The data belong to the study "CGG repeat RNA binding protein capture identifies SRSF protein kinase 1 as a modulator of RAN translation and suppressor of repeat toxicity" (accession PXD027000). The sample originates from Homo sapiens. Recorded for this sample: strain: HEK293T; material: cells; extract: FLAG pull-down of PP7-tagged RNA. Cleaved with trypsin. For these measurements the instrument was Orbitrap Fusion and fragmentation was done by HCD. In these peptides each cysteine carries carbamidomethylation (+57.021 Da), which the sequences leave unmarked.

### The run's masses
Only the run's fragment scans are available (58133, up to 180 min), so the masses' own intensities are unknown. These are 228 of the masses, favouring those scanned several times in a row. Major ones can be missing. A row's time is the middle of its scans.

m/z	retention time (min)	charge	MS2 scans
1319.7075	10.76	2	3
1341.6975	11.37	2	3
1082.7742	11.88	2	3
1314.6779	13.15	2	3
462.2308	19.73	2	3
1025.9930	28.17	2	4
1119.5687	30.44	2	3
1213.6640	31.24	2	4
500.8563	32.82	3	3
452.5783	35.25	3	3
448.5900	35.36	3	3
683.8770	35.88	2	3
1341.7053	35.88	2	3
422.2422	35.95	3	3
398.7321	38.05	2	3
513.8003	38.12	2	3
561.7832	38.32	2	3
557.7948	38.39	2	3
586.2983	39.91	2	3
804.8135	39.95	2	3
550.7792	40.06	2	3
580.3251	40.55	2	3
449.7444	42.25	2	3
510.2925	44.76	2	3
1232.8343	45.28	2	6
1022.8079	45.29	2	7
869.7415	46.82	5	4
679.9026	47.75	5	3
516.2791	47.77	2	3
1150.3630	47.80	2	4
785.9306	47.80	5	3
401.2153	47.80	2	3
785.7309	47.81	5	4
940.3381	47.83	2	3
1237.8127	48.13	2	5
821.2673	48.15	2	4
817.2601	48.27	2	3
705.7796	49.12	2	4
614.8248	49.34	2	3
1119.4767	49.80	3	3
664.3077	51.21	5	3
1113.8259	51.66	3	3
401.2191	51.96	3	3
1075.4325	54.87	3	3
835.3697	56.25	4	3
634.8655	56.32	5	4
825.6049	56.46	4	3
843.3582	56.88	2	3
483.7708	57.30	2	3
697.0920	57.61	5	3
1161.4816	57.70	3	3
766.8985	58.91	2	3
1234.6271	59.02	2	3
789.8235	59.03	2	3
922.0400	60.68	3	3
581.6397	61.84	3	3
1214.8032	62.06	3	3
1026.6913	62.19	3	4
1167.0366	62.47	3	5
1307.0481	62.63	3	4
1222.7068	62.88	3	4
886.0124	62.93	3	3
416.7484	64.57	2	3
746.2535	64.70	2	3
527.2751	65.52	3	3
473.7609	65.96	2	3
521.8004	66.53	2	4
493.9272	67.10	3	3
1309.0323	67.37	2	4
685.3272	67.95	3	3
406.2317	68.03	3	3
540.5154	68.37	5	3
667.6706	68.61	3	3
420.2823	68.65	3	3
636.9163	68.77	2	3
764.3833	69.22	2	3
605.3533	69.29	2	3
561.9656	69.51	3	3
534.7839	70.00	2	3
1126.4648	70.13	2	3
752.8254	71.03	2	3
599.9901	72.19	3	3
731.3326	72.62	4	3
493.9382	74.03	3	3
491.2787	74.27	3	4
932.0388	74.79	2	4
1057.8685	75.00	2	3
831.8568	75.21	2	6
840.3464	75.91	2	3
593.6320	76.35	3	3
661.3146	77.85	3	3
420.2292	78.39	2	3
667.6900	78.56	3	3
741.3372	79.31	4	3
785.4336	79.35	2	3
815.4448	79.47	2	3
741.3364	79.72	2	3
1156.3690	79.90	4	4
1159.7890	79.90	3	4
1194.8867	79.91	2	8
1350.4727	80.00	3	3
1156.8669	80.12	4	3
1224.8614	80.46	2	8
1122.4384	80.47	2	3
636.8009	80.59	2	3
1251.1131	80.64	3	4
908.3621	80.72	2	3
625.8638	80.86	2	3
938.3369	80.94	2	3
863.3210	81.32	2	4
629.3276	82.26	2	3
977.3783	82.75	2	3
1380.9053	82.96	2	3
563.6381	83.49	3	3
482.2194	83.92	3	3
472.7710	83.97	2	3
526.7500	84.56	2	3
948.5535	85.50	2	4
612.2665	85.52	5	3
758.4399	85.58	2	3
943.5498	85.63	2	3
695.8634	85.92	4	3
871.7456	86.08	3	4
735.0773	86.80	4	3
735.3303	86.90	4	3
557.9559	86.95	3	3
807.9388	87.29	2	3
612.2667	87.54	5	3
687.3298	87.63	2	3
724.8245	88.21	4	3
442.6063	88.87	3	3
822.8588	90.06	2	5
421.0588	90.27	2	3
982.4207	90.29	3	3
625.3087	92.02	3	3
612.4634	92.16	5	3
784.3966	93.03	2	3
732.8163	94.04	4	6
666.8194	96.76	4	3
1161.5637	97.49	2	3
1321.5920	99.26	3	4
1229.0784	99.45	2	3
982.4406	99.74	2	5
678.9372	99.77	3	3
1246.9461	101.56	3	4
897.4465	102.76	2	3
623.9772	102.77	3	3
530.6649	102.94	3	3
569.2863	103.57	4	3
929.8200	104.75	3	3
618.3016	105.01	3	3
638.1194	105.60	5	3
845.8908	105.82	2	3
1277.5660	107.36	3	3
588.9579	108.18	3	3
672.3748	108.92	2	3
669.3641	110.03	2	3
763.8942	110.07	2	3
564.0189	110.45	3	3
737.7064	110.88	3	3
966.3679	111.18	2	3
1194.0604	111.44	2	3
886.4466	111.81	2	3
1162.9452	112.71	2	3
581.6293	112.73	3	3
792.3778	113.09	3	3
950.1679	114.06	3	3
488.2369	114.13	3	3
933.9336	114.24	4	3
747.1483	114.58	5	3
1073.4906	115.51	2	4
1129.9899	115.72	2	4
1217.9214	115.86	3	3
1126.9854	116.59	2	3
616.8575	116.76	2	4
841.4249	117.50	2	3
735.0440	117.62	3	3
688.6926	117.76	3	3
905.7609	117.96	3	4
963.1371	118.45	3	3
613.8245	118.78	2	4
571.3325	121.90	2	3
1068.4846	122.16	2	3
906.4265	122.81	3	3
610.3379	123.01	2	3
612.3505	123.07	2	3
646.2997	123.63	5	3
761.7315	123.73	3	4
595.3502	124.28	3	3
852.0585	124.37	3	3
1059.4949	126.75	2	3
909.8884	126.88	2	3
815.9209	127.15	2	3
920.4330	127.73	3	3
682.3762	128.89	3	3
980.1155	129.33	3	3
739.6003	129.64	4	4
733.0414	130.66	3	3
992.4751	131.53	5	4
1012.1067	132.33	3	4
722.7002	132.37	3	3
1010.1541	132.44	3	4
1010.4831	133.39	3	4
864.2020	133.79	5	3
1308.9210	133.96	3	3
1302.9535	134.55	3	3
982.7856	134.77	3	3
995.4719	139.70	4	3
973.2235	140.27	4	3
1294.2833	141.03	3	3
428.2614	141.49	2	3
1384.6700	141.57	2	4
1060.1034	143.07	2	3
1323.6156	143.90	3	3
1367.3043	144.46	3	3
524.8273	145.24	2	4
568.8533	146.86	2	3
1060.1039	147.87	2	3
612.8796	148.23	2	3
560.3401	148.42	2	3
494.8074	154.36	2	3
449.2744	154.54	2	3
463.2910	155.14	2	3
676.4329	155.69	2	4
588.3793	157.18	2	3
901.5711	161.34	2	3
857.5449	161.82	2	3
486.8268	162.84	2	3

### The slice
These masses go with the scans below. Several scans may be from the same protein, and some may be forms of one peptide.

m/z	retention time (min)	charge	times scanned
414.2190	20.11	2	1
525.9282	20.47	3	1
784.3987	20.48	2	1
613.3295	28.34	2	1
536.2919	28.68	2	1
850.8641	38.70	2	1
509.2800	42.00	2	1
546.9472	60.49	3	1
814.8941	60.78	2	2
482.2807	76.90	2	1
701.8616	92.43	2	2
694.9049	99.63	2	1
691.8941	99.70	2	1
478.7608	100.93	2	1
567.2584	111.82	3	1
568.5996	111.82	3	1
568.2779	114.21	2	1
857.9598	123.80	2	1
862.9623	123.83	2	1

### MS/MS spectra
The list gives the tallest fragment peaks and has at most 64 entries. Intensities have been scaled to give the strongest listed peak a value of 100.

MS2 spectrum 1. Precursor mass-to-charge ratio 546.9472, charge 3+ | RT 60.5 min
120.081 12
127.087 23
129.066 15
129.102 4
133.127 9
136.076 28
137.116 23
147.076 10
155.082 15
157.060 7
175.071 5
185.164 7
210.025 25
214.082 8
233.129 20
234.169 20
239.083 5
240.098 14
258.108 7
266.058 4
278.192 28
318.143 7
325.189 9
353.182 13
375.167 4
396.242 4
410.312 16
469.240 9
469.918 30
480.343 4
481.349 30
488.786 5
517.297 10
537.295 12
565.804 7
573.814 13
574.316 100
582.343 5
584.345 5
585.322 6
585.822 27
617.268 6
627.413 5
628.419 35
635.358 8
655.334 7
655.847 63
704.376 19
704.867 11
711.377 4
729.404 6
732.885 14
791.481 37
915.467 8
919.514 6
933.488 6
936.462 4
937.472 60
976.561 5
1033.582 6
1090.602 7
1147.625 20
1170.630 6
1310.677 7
Interpretation: SSGPYGGGGQYFAK(+4.03)PR(+6.02)
Assignment confidence: confident
Alternative assignments: none close
Matched peaks: 278.192 is y2, 410.312 is y3, 481.349 is y4, 628.419 is y5, 791.481 is y6, 396.242 is y6^2+, 976.561 is y8, 488.786 is y8^2+, 1033.582 is y9, 517.297 is y9^2+, 1090.602 is y10, 1147.625 is y11, 574.316 is y11^2+, 1310.677 is y12, 655.847 is y12^2+, 704.376 is y13^2+, 469.918 is y13^3+, 732.885 is y14^2+, 175.071 is b2, 537.295 is y10-NH3^2+, 565.804 is y11-NH3^2+, 157.060 is b2-H2O, 214.082 is b3-H2O, 147.076 is a2, 127.087 is int. GP-CO, 155.082 is int. GP, 318.143 is int. GPY, 375.167 is int. GPYG, 120.081 is imm F, 136.076 is imm Y

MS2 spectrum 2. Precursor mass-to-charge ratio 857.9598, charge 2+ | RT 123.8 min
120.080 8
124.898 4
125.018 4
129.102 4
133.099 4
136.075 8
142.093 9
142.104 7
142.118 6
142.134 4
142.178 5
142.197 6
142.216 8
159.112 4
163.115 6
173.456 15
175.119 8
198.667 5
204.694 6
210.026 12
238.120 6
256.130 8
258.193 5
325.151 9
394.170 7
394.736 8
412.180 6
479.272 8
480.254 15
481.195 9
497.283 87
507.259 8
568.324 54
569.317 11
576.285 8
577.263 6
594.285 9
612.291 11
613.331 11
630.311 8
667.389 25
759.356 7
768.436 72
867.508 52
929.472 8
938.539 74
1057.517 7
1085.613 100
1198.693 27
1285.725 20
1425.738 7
Interpretation: SSGPTSLFAVTVAPPGAR
Assignment confidence: confident
Alternative assignments: none close
Matched peaks: 175.119 is y1, 497.283 is y5, 568.324 is y6, 667.389 is y7, 768.436 is y8, 867.508 is y9, 938.539 is y10, 1085.613 is y11, 1198.693 is y12, 1285.725 is y13, 630.311 is b7, 480.254 is y5-NH3, 412.180 is b5-H2O, 612.291 is b7-H2O, 929.472 is b10-H2O, 238.120 is int. GPT-H2O, 256.130 is int. GPT, 120.080 is imm F

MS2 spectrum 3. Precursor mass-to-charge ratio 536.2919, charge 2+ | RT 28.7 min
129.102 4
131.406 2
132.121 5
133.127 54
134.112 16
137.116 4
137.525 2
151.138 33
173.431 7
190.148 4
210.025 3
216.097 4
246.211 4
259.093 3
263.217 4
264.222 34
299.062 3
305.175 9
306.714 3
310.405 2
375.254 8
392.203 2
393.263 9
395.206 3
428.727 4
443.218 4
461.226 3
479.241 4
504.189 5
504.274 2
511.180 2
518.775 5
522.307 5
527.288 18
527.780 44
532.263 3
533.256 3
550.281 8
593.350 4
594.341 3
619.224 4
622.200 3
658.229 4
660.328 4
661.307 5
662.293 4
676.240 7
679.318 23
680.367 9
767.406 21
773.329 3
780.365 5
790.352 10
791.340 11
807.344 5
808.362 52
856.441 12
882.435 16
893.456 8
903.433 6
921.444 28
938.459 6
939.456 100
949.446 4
Interpretation: K(+4.03)GDSSAEELK(+4.03)
Assignment confidence: confident
Alternative assignments: none close
Matched peaks: 151.138 is y1, 264.222 is y2, 393.263 is y3, 522.307 is y4, 767.406 is y7, 882.435 is y8, 939.456 is y9, 190.148 is b2, 305.175 is b3, 479.241 is b5, 550.281 is b6, 679.318 is b7, 808.362 is b8, 921.444 is b9, 461.226 is b9^2+, 133.127 is y1-H2O, 134.112 is y1-NH3, 246.211 is y2-H2O, 375.254 is y3-H2O, 532.263 is b6-H2O, 661.307 is b7-H2O, 662.293 is b7-NH3, 790.352 is b8-H2O, 791.340 is b8-NH3, 903.433 is b9-H2O, 780.365 is a8, 893.456 is a9, 527.288 is p-H2O^2+, 527.780 is p-NH3^2+, 259.093 is int. EE

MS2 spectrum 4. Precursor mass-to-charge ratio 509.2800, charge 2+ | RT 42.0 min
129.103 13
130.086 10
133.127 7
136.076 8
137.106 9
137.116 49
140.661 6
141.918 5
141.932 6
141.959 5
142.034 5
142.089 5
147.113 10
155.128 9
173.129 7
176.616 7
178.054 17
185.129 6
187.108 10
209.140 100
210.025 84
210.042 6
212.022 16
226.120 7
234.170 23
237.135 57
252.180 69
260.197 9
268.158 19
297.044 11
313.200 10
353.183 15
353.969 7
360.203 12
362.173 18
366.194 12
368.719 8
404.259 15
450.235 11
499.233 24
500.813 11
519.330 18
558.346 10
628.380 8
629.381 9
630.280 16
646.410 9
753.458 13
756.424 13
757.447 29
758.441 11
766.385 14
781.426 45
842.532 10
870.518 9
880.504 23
Interpretation: HVFDMK(+8.01)PK(+8.01)
Assignment confidence: confident
Alternative assignments: none close
Matched peaks: 155.128 is y1, 252.180 is y2, 519.330 is y4, 781.426 is y6, 880.504 is y7, 237.135 is b2, 499.233 is b4, 630.280 is b5, 766.385 is b6, 137.116 is y1-H2O, 234.170 is y2-H2O, 366.194 is b3-H2O, 209.140 is a2, 362.173 is int. VFD

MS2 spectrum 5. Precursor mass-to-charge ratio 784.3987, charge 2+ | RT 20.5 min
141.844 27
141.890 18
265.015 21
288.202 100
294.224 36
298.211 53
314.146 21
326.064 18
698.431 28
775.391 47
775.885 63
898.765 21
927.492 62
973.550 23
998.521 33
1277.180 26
Interpretation: QGQQQAGGDGK(+4.03)TEQK(+4.03)
Assignment confidence: fairly confident
Alternative assignments: none close
Matched peaks: 698.431 is y6, 927.492 is y9, 998.521 is y10, 314.146 is b3, 775.391 is p-H2O^2+, 775.885 is p-NH3^2+

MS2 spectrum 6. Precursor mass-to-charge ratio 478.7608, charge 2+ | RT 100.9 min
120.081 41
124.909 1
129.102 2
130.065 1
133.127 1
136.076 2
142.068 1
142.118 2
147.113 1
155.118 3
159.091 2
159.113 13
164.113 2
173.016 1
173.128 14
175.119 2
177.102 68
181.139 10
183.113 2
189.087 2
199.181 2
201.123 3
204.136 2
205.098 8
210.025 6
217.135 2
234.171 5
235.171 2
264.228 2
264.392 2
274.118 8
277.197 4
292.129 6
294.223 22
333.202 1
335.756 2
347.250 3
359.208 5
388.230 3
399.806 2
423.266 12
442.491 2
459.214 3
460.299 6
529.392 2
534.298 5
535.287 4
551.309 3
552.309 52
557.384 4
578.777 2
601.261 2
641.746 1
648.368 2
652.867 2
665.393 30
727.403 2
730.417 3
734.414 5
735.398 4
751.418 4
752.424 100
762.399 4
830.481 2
Interpretation: GFSLEELR(+6.02)
Assignment confidence: confident
Alternative assignments: none close
Matched peaks: 181.139 is y1, 294.223 is y2, 423.266 is y3, 552.309 is y4, 665.393 is y5, 333.202 is y5^2+, 752.424 is y6, 205.098 is b2, 292.129 is b3, 164.113 is y1-NH3, 277.197 is y2-NH3, 534.298 is y4-H2O, 535.287 is y4-NH3, 648.368 is y5-NH3, 734.414 is y6-H2O, 735.398 is y6-NH3, 274.118 is b3-H2O, 177.102 is a2, 173.128 is int. SL-CO, 183.113 is int. SL-H2O, 201.123 is int. SL, 120.081 is imm F

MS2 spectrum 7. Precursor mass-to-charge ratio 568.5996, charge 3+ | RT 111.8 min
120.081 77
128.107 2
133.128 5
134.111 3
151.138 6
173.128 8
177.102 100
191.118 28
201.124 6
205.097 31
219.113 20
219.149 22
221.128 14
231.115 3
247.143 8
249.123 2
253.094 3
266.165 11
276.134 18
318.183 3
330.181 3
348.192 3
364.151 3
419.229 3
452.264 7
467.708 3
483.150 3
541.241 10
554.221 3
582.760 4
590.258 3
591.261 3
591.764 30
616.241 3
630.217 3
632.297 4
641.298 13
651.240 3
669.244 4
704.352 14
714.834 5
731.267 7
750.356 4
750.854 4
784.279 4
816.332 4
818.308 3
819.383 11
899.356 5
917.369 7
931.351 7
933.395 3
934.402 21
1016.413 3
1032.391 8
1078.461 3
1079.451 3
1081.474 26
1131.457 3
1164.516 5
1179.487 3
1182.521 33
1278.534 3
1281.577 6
Interpretation: GFAFVTFDDHDSVDK(+4.03)
Assignment confidence: confident
Alternative assignments: none close
Matched peaks: 151.138 is y1, 266.165 is y2, 452.264 is y4, 704.352 is y6, 819.383 is y7, 934.402 is y8, 467.708 is y8^2+, 1081.474 is y9, 541.241 is y9^2+, 1182.521 is y10, 591.764 is y10^2+, 641.298 is y11^2+, 714.834 is y12^2+, 750.356 is y13^2+, 205.097 is b2, 276.134 is b3, 133.128 is y1-H2O, 134.111 is y1-NH3, 1164.516 is y10-H2O, 582.760 is y10-H2O^2+, 632.297 is y11-H2O^2+, 177.102 is a2, 173.128 is int. VT-CO, 191.118 is int. FA-CO, 201.124 is int. VT, 219.113 is int. FA, 219.149 is int. FV-CO, 221.128 is int. TF-CO, 231.115 is int. TF-H2O, 247.143 is int. FV, 249.123 is int. TF, 253.094 is int. DH, 318.183 is int. AFV, 330.181 is int. FVT-H2O, 348.192 is int. FVT, 364.151 is int. TFD, 419.229 is int. AFVT, 483.150 is int. DDHD, 120.081 is imm F, 750.854 is y13^2+ M+1

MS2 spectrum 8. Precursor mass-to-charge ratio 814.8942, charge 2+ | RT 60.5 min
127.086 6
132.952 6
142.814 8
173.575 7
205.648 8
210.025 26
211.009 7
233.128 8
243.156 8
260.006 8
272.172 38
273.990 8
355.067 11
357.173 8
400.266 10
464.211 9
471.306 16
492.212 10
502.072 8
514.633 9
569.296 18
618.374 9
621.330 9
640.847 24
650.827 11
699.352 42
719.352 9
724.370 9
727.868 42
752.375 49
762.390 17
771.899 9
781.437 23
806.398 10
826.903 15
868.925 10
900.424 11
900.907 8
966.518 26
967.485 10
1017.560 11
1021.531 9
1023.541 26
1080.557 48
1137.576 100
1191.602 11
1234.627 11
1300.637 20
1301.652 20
Relative to scan 1, this peptide measures about 10.05 Da lighter. Moved by the same mass: scan 1's y3 to 400.266, y4 to 471.306, y5 to 618.374, y6 to 781.437, y8 to 966.518.
Interpretation: SSGPYGGGGQYFAKPR
Assignment confidence: confident
Alternative assignments: none close
Matched peaks: 272.172 is y2, 400.266 is y3, 471.306 is y4, 618.374 is y5, 781.437 is y6, 966.518 is y8, 1023.541 is y9, 1080.557 is y10, 1137.576 is y11, 569.296 is y11^2+, 1300.637 is y12, 650.827 is y12^2+, 699.352 is y13^2+, 727.868 is y14^2+, 492.212 is b5, 719.352 is y14-NH3^2+

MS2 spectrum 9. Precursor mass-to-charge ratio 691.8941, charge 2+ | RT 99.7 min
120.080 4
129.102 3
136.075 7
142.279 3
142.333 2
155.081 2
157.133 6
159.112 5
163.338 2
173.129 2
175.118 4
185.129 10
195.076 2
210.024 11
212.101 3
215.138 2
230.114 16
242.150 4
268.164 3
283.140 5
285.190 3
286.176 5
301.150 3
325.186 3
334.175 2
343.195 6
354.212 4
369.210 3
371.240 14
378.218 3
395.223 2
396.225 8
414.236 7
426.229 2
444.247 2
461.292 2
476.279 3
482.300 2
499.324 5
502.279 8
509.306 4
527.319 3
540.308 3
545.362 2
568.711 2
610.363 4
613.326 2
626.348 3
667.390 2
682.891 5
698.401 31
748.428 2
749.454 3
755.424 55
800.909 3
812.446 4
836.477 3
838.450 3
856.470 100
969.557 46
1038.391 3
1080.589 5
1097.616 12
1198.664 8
Interpretation: LATQLTGPVMPVR
Assignment confidence: confident
Alternative assignments: none close
Matched peaks: 175.118 is y1, 371.240 is y3, 502.279 is y4, 698.401 is y6, 755.424 is y7, 378.218 is y7^2+, 856.470 is y8, 969.557 is y9, 1097.616 is y10, 1198.664 is y11, 185.129 is b2, 286.176 is b3, 414.236 is b4, 527.319 is b5, 354.212 is y3-NH3, 476.279 is y9-H2O^2+, 1080.589 is y10-NH3, 540.308 is y10-H2O^2+, 626.348 is y12-H2O^2+, 268.164 is b3-H2O, 396.225 is b4-H2O, 509.306 is b5-H2O, 610.363 is b6-H2O, 157.133 is a2, 499.324 is a5, 682.891 is p-H2O^2+, 155.081 is int. GP, 215.138 is int. LT, 230.114 is int. TQ, 242.150 is int. QL, 283.140 is int. ATQ-H2O, 301.150 is int. ATQ, 325.186 is int. TQL-H2O, 343.195 is int. TQL, 444.247 is int. TQLT

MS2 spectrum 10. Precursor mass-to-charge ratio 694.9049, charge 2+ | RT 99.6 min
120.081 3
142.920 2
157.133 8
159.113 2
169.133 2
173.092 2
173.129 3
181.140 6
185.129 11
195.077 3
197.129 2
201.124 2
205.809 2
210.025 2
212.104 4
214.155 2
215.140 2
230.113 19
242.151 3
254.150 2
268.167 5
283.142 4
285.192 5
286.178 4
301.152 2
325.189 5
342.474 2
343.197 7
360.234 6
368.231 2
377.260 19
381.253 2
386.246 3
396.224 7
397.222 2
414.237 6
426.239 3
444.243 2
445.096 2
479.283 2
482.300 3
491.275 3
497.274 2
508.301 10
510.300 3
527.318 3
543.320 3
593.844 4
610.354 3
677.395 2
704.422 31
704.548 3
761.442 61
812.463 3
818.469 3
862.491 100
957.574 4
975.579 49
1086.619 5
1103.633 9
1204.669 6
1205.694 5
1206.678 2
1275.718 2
Compared with scan 9, the neutral mass is about 6.02 Da heavier. Shared peaks include scan 9's b2, b3, b4 and b5. Shifted by that mass: scan 9's y1 to 181.140, y3 to 377.260, y4 to 508.301, y6 to 704.422, y7 to 761.442.
Interpretation: LATQLTGPVMPVR(+6.02)
Assignment confidence: confident
Alternative assignments: none close
Matched peaks: 181.140 is y1, 377.260 is y3, 508.301 is y4, 704.422 is y6, 761.442 is y7, 862.491 is y8, 975.579 is y9, 1103.633 is y10, 1275.718 is y12, 185.129 is b2, 286.178 is b3, 414.237 is b4, 527.318 is b5, 360.234 is y3-NH3, 491.275 is y4-NH3, 479.283 is y9-H2O^2+, 543.320 is y10-H2O^2+, 593.844 is y11-H2O^2+, 268.167 is b3-H2O, 396.224 is b4-H2O, 610.354 is b6-H2O, 157.133 is a2, 169.133 is int. PV-CO, 173.092 is int. AT, 197.129 is int. PV, 212.104 is int. TQ-H2O, 214.155 is int. QL-CO, 215.140 is int. LT, 230.113 is int. TQ, 242.151 is int. QL, 254.150 is int. GPV, 283.142 is int. ATQ-H2O, 301.152 is int. ATQ, 325.189 is int. TQL-H2O, 343.197 is int. TQL, 444.243 is int. TQLT

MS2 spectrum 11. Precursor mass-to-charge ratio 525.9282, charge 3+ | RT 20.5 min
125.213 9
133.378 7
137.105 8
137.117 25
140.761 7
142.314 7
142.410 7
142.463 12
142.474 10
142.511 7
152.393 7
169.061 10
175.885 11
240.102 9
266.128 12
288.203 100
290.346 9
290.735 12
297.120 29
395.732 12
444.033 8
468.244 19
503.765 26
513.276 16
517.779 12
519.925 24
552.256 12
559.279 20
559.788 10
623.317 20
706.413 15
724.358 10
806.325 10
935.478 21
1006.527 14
Interpretation: QGQQQAGGDGK(+8.01)TEQK(+8.01)
Assignment confidence: fairly confident
Alternative assignments: none close
Matched peaks: 513.276 is y4, 706.413 is y6, 935.478 is y9, 468.244 is y9^2+, 1006.527 is y10, 503.765 is y10^2+, 724.358 is y14^2+, 137.117 is y1-H2O, 559.279 is y11-NH3^2+, 623.317 is y12-NH3^2+, 169.061 is b2-NH3, 297.120 is b3-NH3, 552.256 is b5-H2O, 519.925 is p-H2O^3+

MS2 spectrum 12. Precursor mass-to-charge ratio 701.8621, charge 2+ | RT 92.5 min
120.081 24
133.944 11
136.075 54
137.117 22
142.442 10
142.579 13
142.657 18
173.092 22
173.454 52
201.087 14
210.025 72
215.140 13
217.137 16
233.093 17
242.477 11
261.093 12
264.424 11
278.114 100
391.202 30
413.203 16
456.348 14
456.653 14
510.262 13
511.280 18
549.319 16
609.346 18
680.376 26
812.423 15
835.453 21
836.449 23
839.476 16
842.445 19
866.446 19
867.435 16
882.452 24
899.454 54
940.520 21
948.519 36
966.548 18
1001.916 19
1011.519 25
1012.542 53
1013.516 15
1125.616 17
Interpretation: YNILGTNTIM(+15.99)DK(+4.03)
Assignment confidence: tentative
Alternative assignments: none close
Matched peaks: 413.203 is y3, 842.445 is y7, 899.454 is y8, 1012.542 is y9, 1125.616 is y10, 278.114 is b2, 391.202 is b3, 835.453 is y8-CH4SO, 261.093 is b2-NH3, 136.075 is imm Y, 836.449 is y8-CH4SO M+1

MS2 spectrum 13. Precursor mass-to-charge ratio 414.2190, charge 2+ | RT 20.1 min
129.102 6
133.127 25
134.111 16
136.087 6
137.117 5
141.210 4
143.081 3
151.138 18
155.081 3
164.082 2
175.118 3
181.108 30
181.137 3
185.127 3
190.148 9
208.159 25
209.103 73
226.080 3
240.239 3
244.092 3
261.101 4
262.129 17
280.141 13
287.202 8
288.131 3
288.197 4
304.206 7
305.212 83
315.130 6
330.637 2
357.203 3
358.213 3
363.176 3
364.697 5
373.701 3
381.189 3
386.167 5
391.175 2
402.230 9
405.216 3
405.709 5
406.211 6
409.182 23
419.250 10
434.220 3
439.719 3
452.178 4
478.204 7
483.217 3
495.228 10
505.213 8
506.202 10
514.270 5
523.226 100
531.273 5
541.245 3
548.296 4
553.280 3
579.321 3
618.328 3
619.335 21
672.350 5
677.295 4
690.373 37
Interpretation: HAAENPGK(+4.03)
Assignment confidence: confident
Alternative assignments: none close
Matched peaks: 151.138 is y1, 208.159 is y2, 305.212 is y3, 419.250 is y4, 548.296 is y5, 619.335 is y6, 690.373 is y7, 209.103 is b2, 280.141 is b3, 409.182 is b4, 523.226 is b5, 677.295 is b7, 133.127 is y1-H2O, 134.111 is y1-NH3, 190.148 is y2-H2O, 287.202 is y3-H2O, 402.230 is y4-NH3, 531.273 is y5-NH3, 262.129 is b3-H2O, 391.175 is b4-H2O, 505.213 is b5-H2O, 506.202 is b5-NH3, 330.637 is b7-NH3^2+, 181.108 is a2, 381.189 is a4, 495.228 is a5, 405.216 is p-H2O^2+, 405.709 is p-NH3^2+, 143.081 is int. AA, 155.081 is int. PG, 226.080 is int. EN-H2O, 244.092 is int. EN, 315.130 is int. AEN, 386.167 is int. AAEN

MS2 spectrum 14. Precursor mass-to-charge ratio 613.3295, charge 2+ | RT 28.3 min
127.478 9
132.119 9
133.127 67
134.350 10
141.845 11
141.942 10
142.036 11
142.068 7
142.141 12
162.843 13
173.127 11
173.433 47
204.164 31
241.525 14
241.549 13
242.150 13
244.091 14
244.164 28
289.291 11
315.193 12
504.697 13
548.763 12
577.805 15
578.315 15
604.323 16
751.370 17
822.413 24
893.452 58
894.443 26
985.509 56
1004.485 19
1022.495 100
Interpretation: AK(+4.03)EAAEQDVEK(+4.03)
Assignment confidence: confident
Alternative assignments: none close
Matched peaks: 751.370 is y6, 822.413 is y7, 893.452 is y8, 1022.495 is y9, 577.805 is y10^2+, 204.164 is b2, 604.323 is b6, 133.127 is y1-H2O, 1004.485 is y9-H2O, 315.193 is b3-H2O, 244.091 is int. QD

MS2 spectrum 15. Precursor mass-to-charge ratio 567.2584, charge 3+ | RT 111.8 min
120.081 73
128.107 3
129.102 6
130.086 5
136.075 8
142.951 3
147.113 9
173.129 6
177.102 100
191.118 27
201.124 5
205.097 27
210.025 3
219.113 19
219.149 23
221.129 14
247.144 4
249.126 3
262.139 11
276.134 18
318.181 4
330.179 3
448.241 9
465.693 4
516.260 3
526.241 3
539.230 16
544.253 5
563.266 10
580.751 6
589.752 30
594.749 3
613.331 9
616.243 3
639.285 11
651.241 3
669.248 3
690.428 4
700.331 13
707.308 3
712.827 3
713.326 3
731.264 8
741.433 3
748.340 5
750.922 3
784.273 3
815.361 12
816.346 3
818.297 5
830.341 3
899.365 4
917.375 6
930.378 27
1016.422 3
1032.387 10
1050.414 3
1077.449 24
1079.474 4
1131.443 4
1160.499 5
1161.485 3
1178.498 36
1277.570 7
Compared with scan 7, the neutral mass is about 4.02 Da lighter. The peaks in common include scan 7's b2 and b3. Moved by the same mass: scan 7's y1 to 147.113, y2 to 262.139, y4 to 448.241, y6 to 700.331, y7 to 815.361.
Interpretation: GFAFVTFDDHDSVDK
Assignment confidence: confident
Alternative assignments: none close
Matched peaks: 147.113 is y1, 262.139 is y2, 448.241 is y4, 563.266 is y5, 700.331 is y6, 815.361 is y7, 930.378 is y8, 465.693 is y8^2+, 1077.449 is y9, 539.230 is y9^2+, 1178.498 is y10, 589.752 is y10^2+, 1277.570 is y11, 639.285 is y11^2+, 712.827 is y12^2+, 748.340 is y13^2+, 205.097 is b2, 276.134 is b3, 129.102 is y1-H2O, 130.086 is y1-NH3, 1160.499 is y10-H2O, 1161.485 is y10-NH3, 580.751 is y10-H2O^2+, 177.102 is a2, 173.129 is int. VT-CO, 191.118 is int. FA-CO, 201.124 is int. VT, 219.113 is int. FA, 219.149 is int. FV-CO, 221.129 is int. TF-CO, 247.144 is int. FV, 249.126 is int. TF, 318.181 is int. AFV, 120.081 is imm F, 713.326 is y12^2+ M+1

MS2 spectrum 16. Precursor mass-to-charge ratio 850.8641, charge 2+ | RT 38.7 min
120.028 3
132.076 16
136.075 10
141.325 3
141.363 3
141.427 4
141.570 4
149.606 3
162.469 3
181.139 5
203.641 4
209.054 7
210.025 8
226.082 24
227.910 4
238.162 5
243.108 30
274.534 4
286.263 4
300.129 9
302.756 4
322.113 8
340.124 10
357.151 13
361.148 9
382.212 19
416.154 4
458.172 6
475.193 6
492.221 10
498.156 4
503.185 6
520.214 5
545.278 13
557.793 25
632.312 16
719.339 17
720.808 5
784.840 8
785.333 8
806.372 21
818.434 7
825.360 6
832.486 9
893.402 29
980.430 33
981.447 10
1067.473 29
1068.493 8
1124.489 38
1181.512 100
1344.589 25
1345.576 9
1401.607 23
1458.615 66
Interpretation: NQGGYGGSSSSSSYGSGR(+6.02)
Assignment confidence: confident
Alternative assignments: none close
Matched peaks: 181.139 is y1, 238.162 is y2, 382.212 is y4, 545.278 is y5, 632.312 is y6, 719.339 is y7, 806.372 is y8, 893.402 is y9, 980.430 is y10, 1067.473 is y11, 1124.489 is y12, 1181.512 is y13, 1344.589 is y14, 1401.607 is y15, 1458.615 is y16, 243.108 is b2, 300.129 is b3, 357.151 is b4, 520.214 is b5, 720.808 is y16-H2O^2+, 784.840 is y17-H2O^2+, 785.333 is y17-NH3^2+, 226.082 is b2-NH3, 340.124 is b4-NH3, 503.185 is b5-NH3, 492.221 is a5, 136.075 is imm Y

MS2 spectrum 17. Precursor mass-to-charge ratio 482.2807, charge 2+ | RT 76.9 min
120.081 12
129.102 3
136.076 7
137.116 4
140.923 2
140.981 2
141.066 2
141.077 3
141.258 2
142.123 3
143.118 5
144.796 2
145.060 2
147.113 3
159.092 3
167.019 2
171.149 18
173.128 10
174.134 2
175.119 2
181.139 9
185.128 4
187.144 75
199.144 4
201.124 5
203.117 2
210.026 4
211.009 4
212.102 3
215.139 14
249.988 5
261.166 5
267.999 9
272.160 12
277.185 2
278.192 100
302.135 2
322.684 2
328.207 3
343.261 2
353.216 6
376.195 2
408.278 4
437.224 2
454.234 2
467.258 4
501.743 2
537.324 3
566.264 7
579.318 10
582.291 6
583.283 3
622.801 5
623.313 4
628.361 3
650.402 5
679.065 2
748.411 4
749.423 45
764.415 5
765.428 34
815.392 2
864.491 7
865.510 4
Interpretation: TIGISVDPR(+6.02)
Assignment confidence: fairly confident
Alternative assignments: none close
Matched peaks: 181.139 is y1, 278.192 is y2, 579.318 is y5, 749.423 is y7, 215.139 is b2, 272.160 is b3, 261.166 is y2-NH3, 376.195 is y3-NH3, 187.144 is a2, 173.128 is int. IS-CO, 201.124 is int. IS, 302.135 is int. SVD, 174.134 is int. IS-CO M+1

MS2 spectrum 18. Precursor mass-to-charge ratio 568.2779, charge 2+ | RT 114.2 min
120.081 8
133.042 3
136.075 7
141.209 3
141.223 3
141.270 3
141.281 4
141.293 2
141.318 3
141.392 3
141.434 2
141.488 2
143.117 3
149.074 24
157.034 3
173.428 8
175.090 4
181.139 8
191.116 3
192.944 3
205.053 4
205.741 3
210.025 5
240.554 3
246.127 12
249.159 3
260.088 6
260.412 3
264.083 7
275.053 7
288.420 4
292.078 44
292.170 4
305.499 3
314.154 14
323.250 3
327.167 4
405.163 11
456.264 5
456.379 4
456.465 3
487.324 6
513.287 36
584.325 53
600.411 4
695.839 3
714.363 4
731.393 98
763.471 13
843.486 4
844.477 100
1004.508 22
Interpretation: MCLFAGFQR(+6.02)
Assignment confidence: confident
Alternative assignments: none close
Matched peaks: 181.139 is y1, 456.264 is y3, 513.287 is y4, 584.325 is y5, 731.393 is y6, 844.477 is y7, 1004.508 is y8, 292.078 is b2, 405.163 is b3, 292.170 is y2-NH3, 714.363 is y6-NH3, 264.083 is a2, 120.081 is imm F, 133.042 is imm C(cam)

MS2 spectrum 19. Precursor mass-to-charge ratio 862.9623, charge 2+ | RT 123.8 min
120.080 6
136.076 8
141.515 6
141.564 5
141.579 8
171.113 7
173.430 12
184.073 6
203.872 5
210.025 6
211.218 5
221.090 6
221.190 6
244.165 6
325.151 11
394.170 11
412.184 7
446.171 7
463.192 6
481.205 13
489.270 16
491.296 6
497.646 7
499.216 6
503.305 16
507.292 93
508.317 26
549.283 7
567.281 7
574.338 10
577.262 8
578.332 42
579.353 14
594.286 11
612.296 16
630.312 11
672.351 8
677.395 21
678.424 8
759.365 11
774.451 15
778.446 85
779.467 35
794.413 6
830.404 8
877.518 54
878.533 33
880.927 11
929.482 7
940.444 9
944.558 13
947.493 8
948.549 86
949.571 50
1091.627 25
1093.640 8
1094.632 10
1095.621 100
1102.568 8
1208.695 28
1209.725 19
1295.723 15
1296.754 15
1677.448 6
Against scan 2, this peptide measures about 10.01 Da heavier. Shared peaks include that scan's b7. Moved by the same mass: that scan's y5 to 507.292, y6 to 578.332, y7 to 677.395, y8 to 778.446, y9 to 877.518.
Interpretation: SSGPTSLFAVTVAPPGAR(+10.01)
Assignment confidence: confident
Alternative assignments: none close
Matched peaks: 507.292 is y5, 578.332 is y6, 677.395 is y7, 778.446 is y8, 877.518 is y9, 948.549 is y10, 1095.621 is y11, 1208.695 is y12, 1295.723 is y13, 630.312 is b7, 947.493 is b10, 412.184 is b5-H2O, 499.216 is b6-H2O, 612.296 is b7-H2O, 759.365 is b8-H2O, 830.404 is b9-H2O, 929.482 is b10-H2O, 171.113 is int. AV, 120.080 is imm F

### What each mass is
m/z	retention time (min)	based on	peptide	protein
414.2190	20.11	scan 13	HAAENPGK(+4.03)	HNRNPU
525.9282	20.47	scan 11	QGQQQAGGDGK(+8.01)TEQK(+8.01)	a variant or close relative of HNRNPU
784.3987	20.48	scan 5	QGQQQAGGDGK(+4.03)TEQK(+4.03)	a variant or close relative of HNRNPU
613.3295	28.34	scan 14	AK(+4.03)EAAEQDVEK(+4.03)	RPL13
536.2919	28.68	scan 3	K(+4.03)GDSSAEELK(+4.03)	RPL13
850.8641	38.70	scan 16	NQGGYGGSSSSSSYGSGR(+6.02)	HNRNPA1 (or a close relative)
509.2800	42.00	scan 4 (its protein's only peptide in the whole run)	HVFDMK(+8.01)PK(+8.01)	GTPBP4 (rests on one peptide)
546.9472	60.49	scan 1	SSGPYGGGGQYFAK(+4.03)PR(+6.02)	HNRNPA1
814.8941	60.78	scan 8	SSGPYGGGGQYFAKPR	HNRNPA1
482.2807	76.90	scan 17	TIGISVDPR(+6.02)	RPL13
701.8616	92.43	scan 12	YNILGTNTIM(+15.99)DK(+4.03) (uncertain)	HNRNPU, if the peptide is right
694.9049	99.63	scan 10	LATQLTGPVMPVR(+6.02)	RPL13
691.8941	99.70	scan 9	LATQLTGPVMPVR	RPL13
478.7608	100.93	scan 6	GFSLEELR(+6.02)	RPL13
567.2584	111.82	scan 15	GFAFVTFDDHDSVDK	HNRNPA1 (or a close relative)
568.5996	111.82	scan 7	GFAFVTFDDHDSVDK(+4.03)	HNRNPA1 (or a close relative)
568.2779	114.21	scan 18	MCLFAGFQR(+6.02)	HNRNPU
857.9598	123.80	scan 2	SSGPTSLFAVTVAPPGAR	HNRNPU
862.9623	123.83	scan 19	SSGPTSLFAVTVAPPGAR(+10.01)	HNRNPU

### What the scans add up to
- Scans 1, 7, 8, 15 and 16: 3 peptides of Heterogeneous nuclear ribonucleoprotein A1 (HNRNPA1, P09651). These scans cover residues 147-161 and 337-370 of its 372 residues. 2 of the peptides could also come from a close relative.
- Scans 2, 5, 11, 13, 18 and 19: 4 peptides of Heterogeneous nuclear ribonucleoprotein U (HNRNPU, Q00839) or of its close relatives. Scan 12 may belong here too.
- Scans 3, 6, 9, 10, 14 and 17: 5 peptides of Large ribosomal subunit protein eL13 (RPL13, P26373). These scans cover residues 75-82, 93-101, 136-158 and 199-209 of its 211 residues.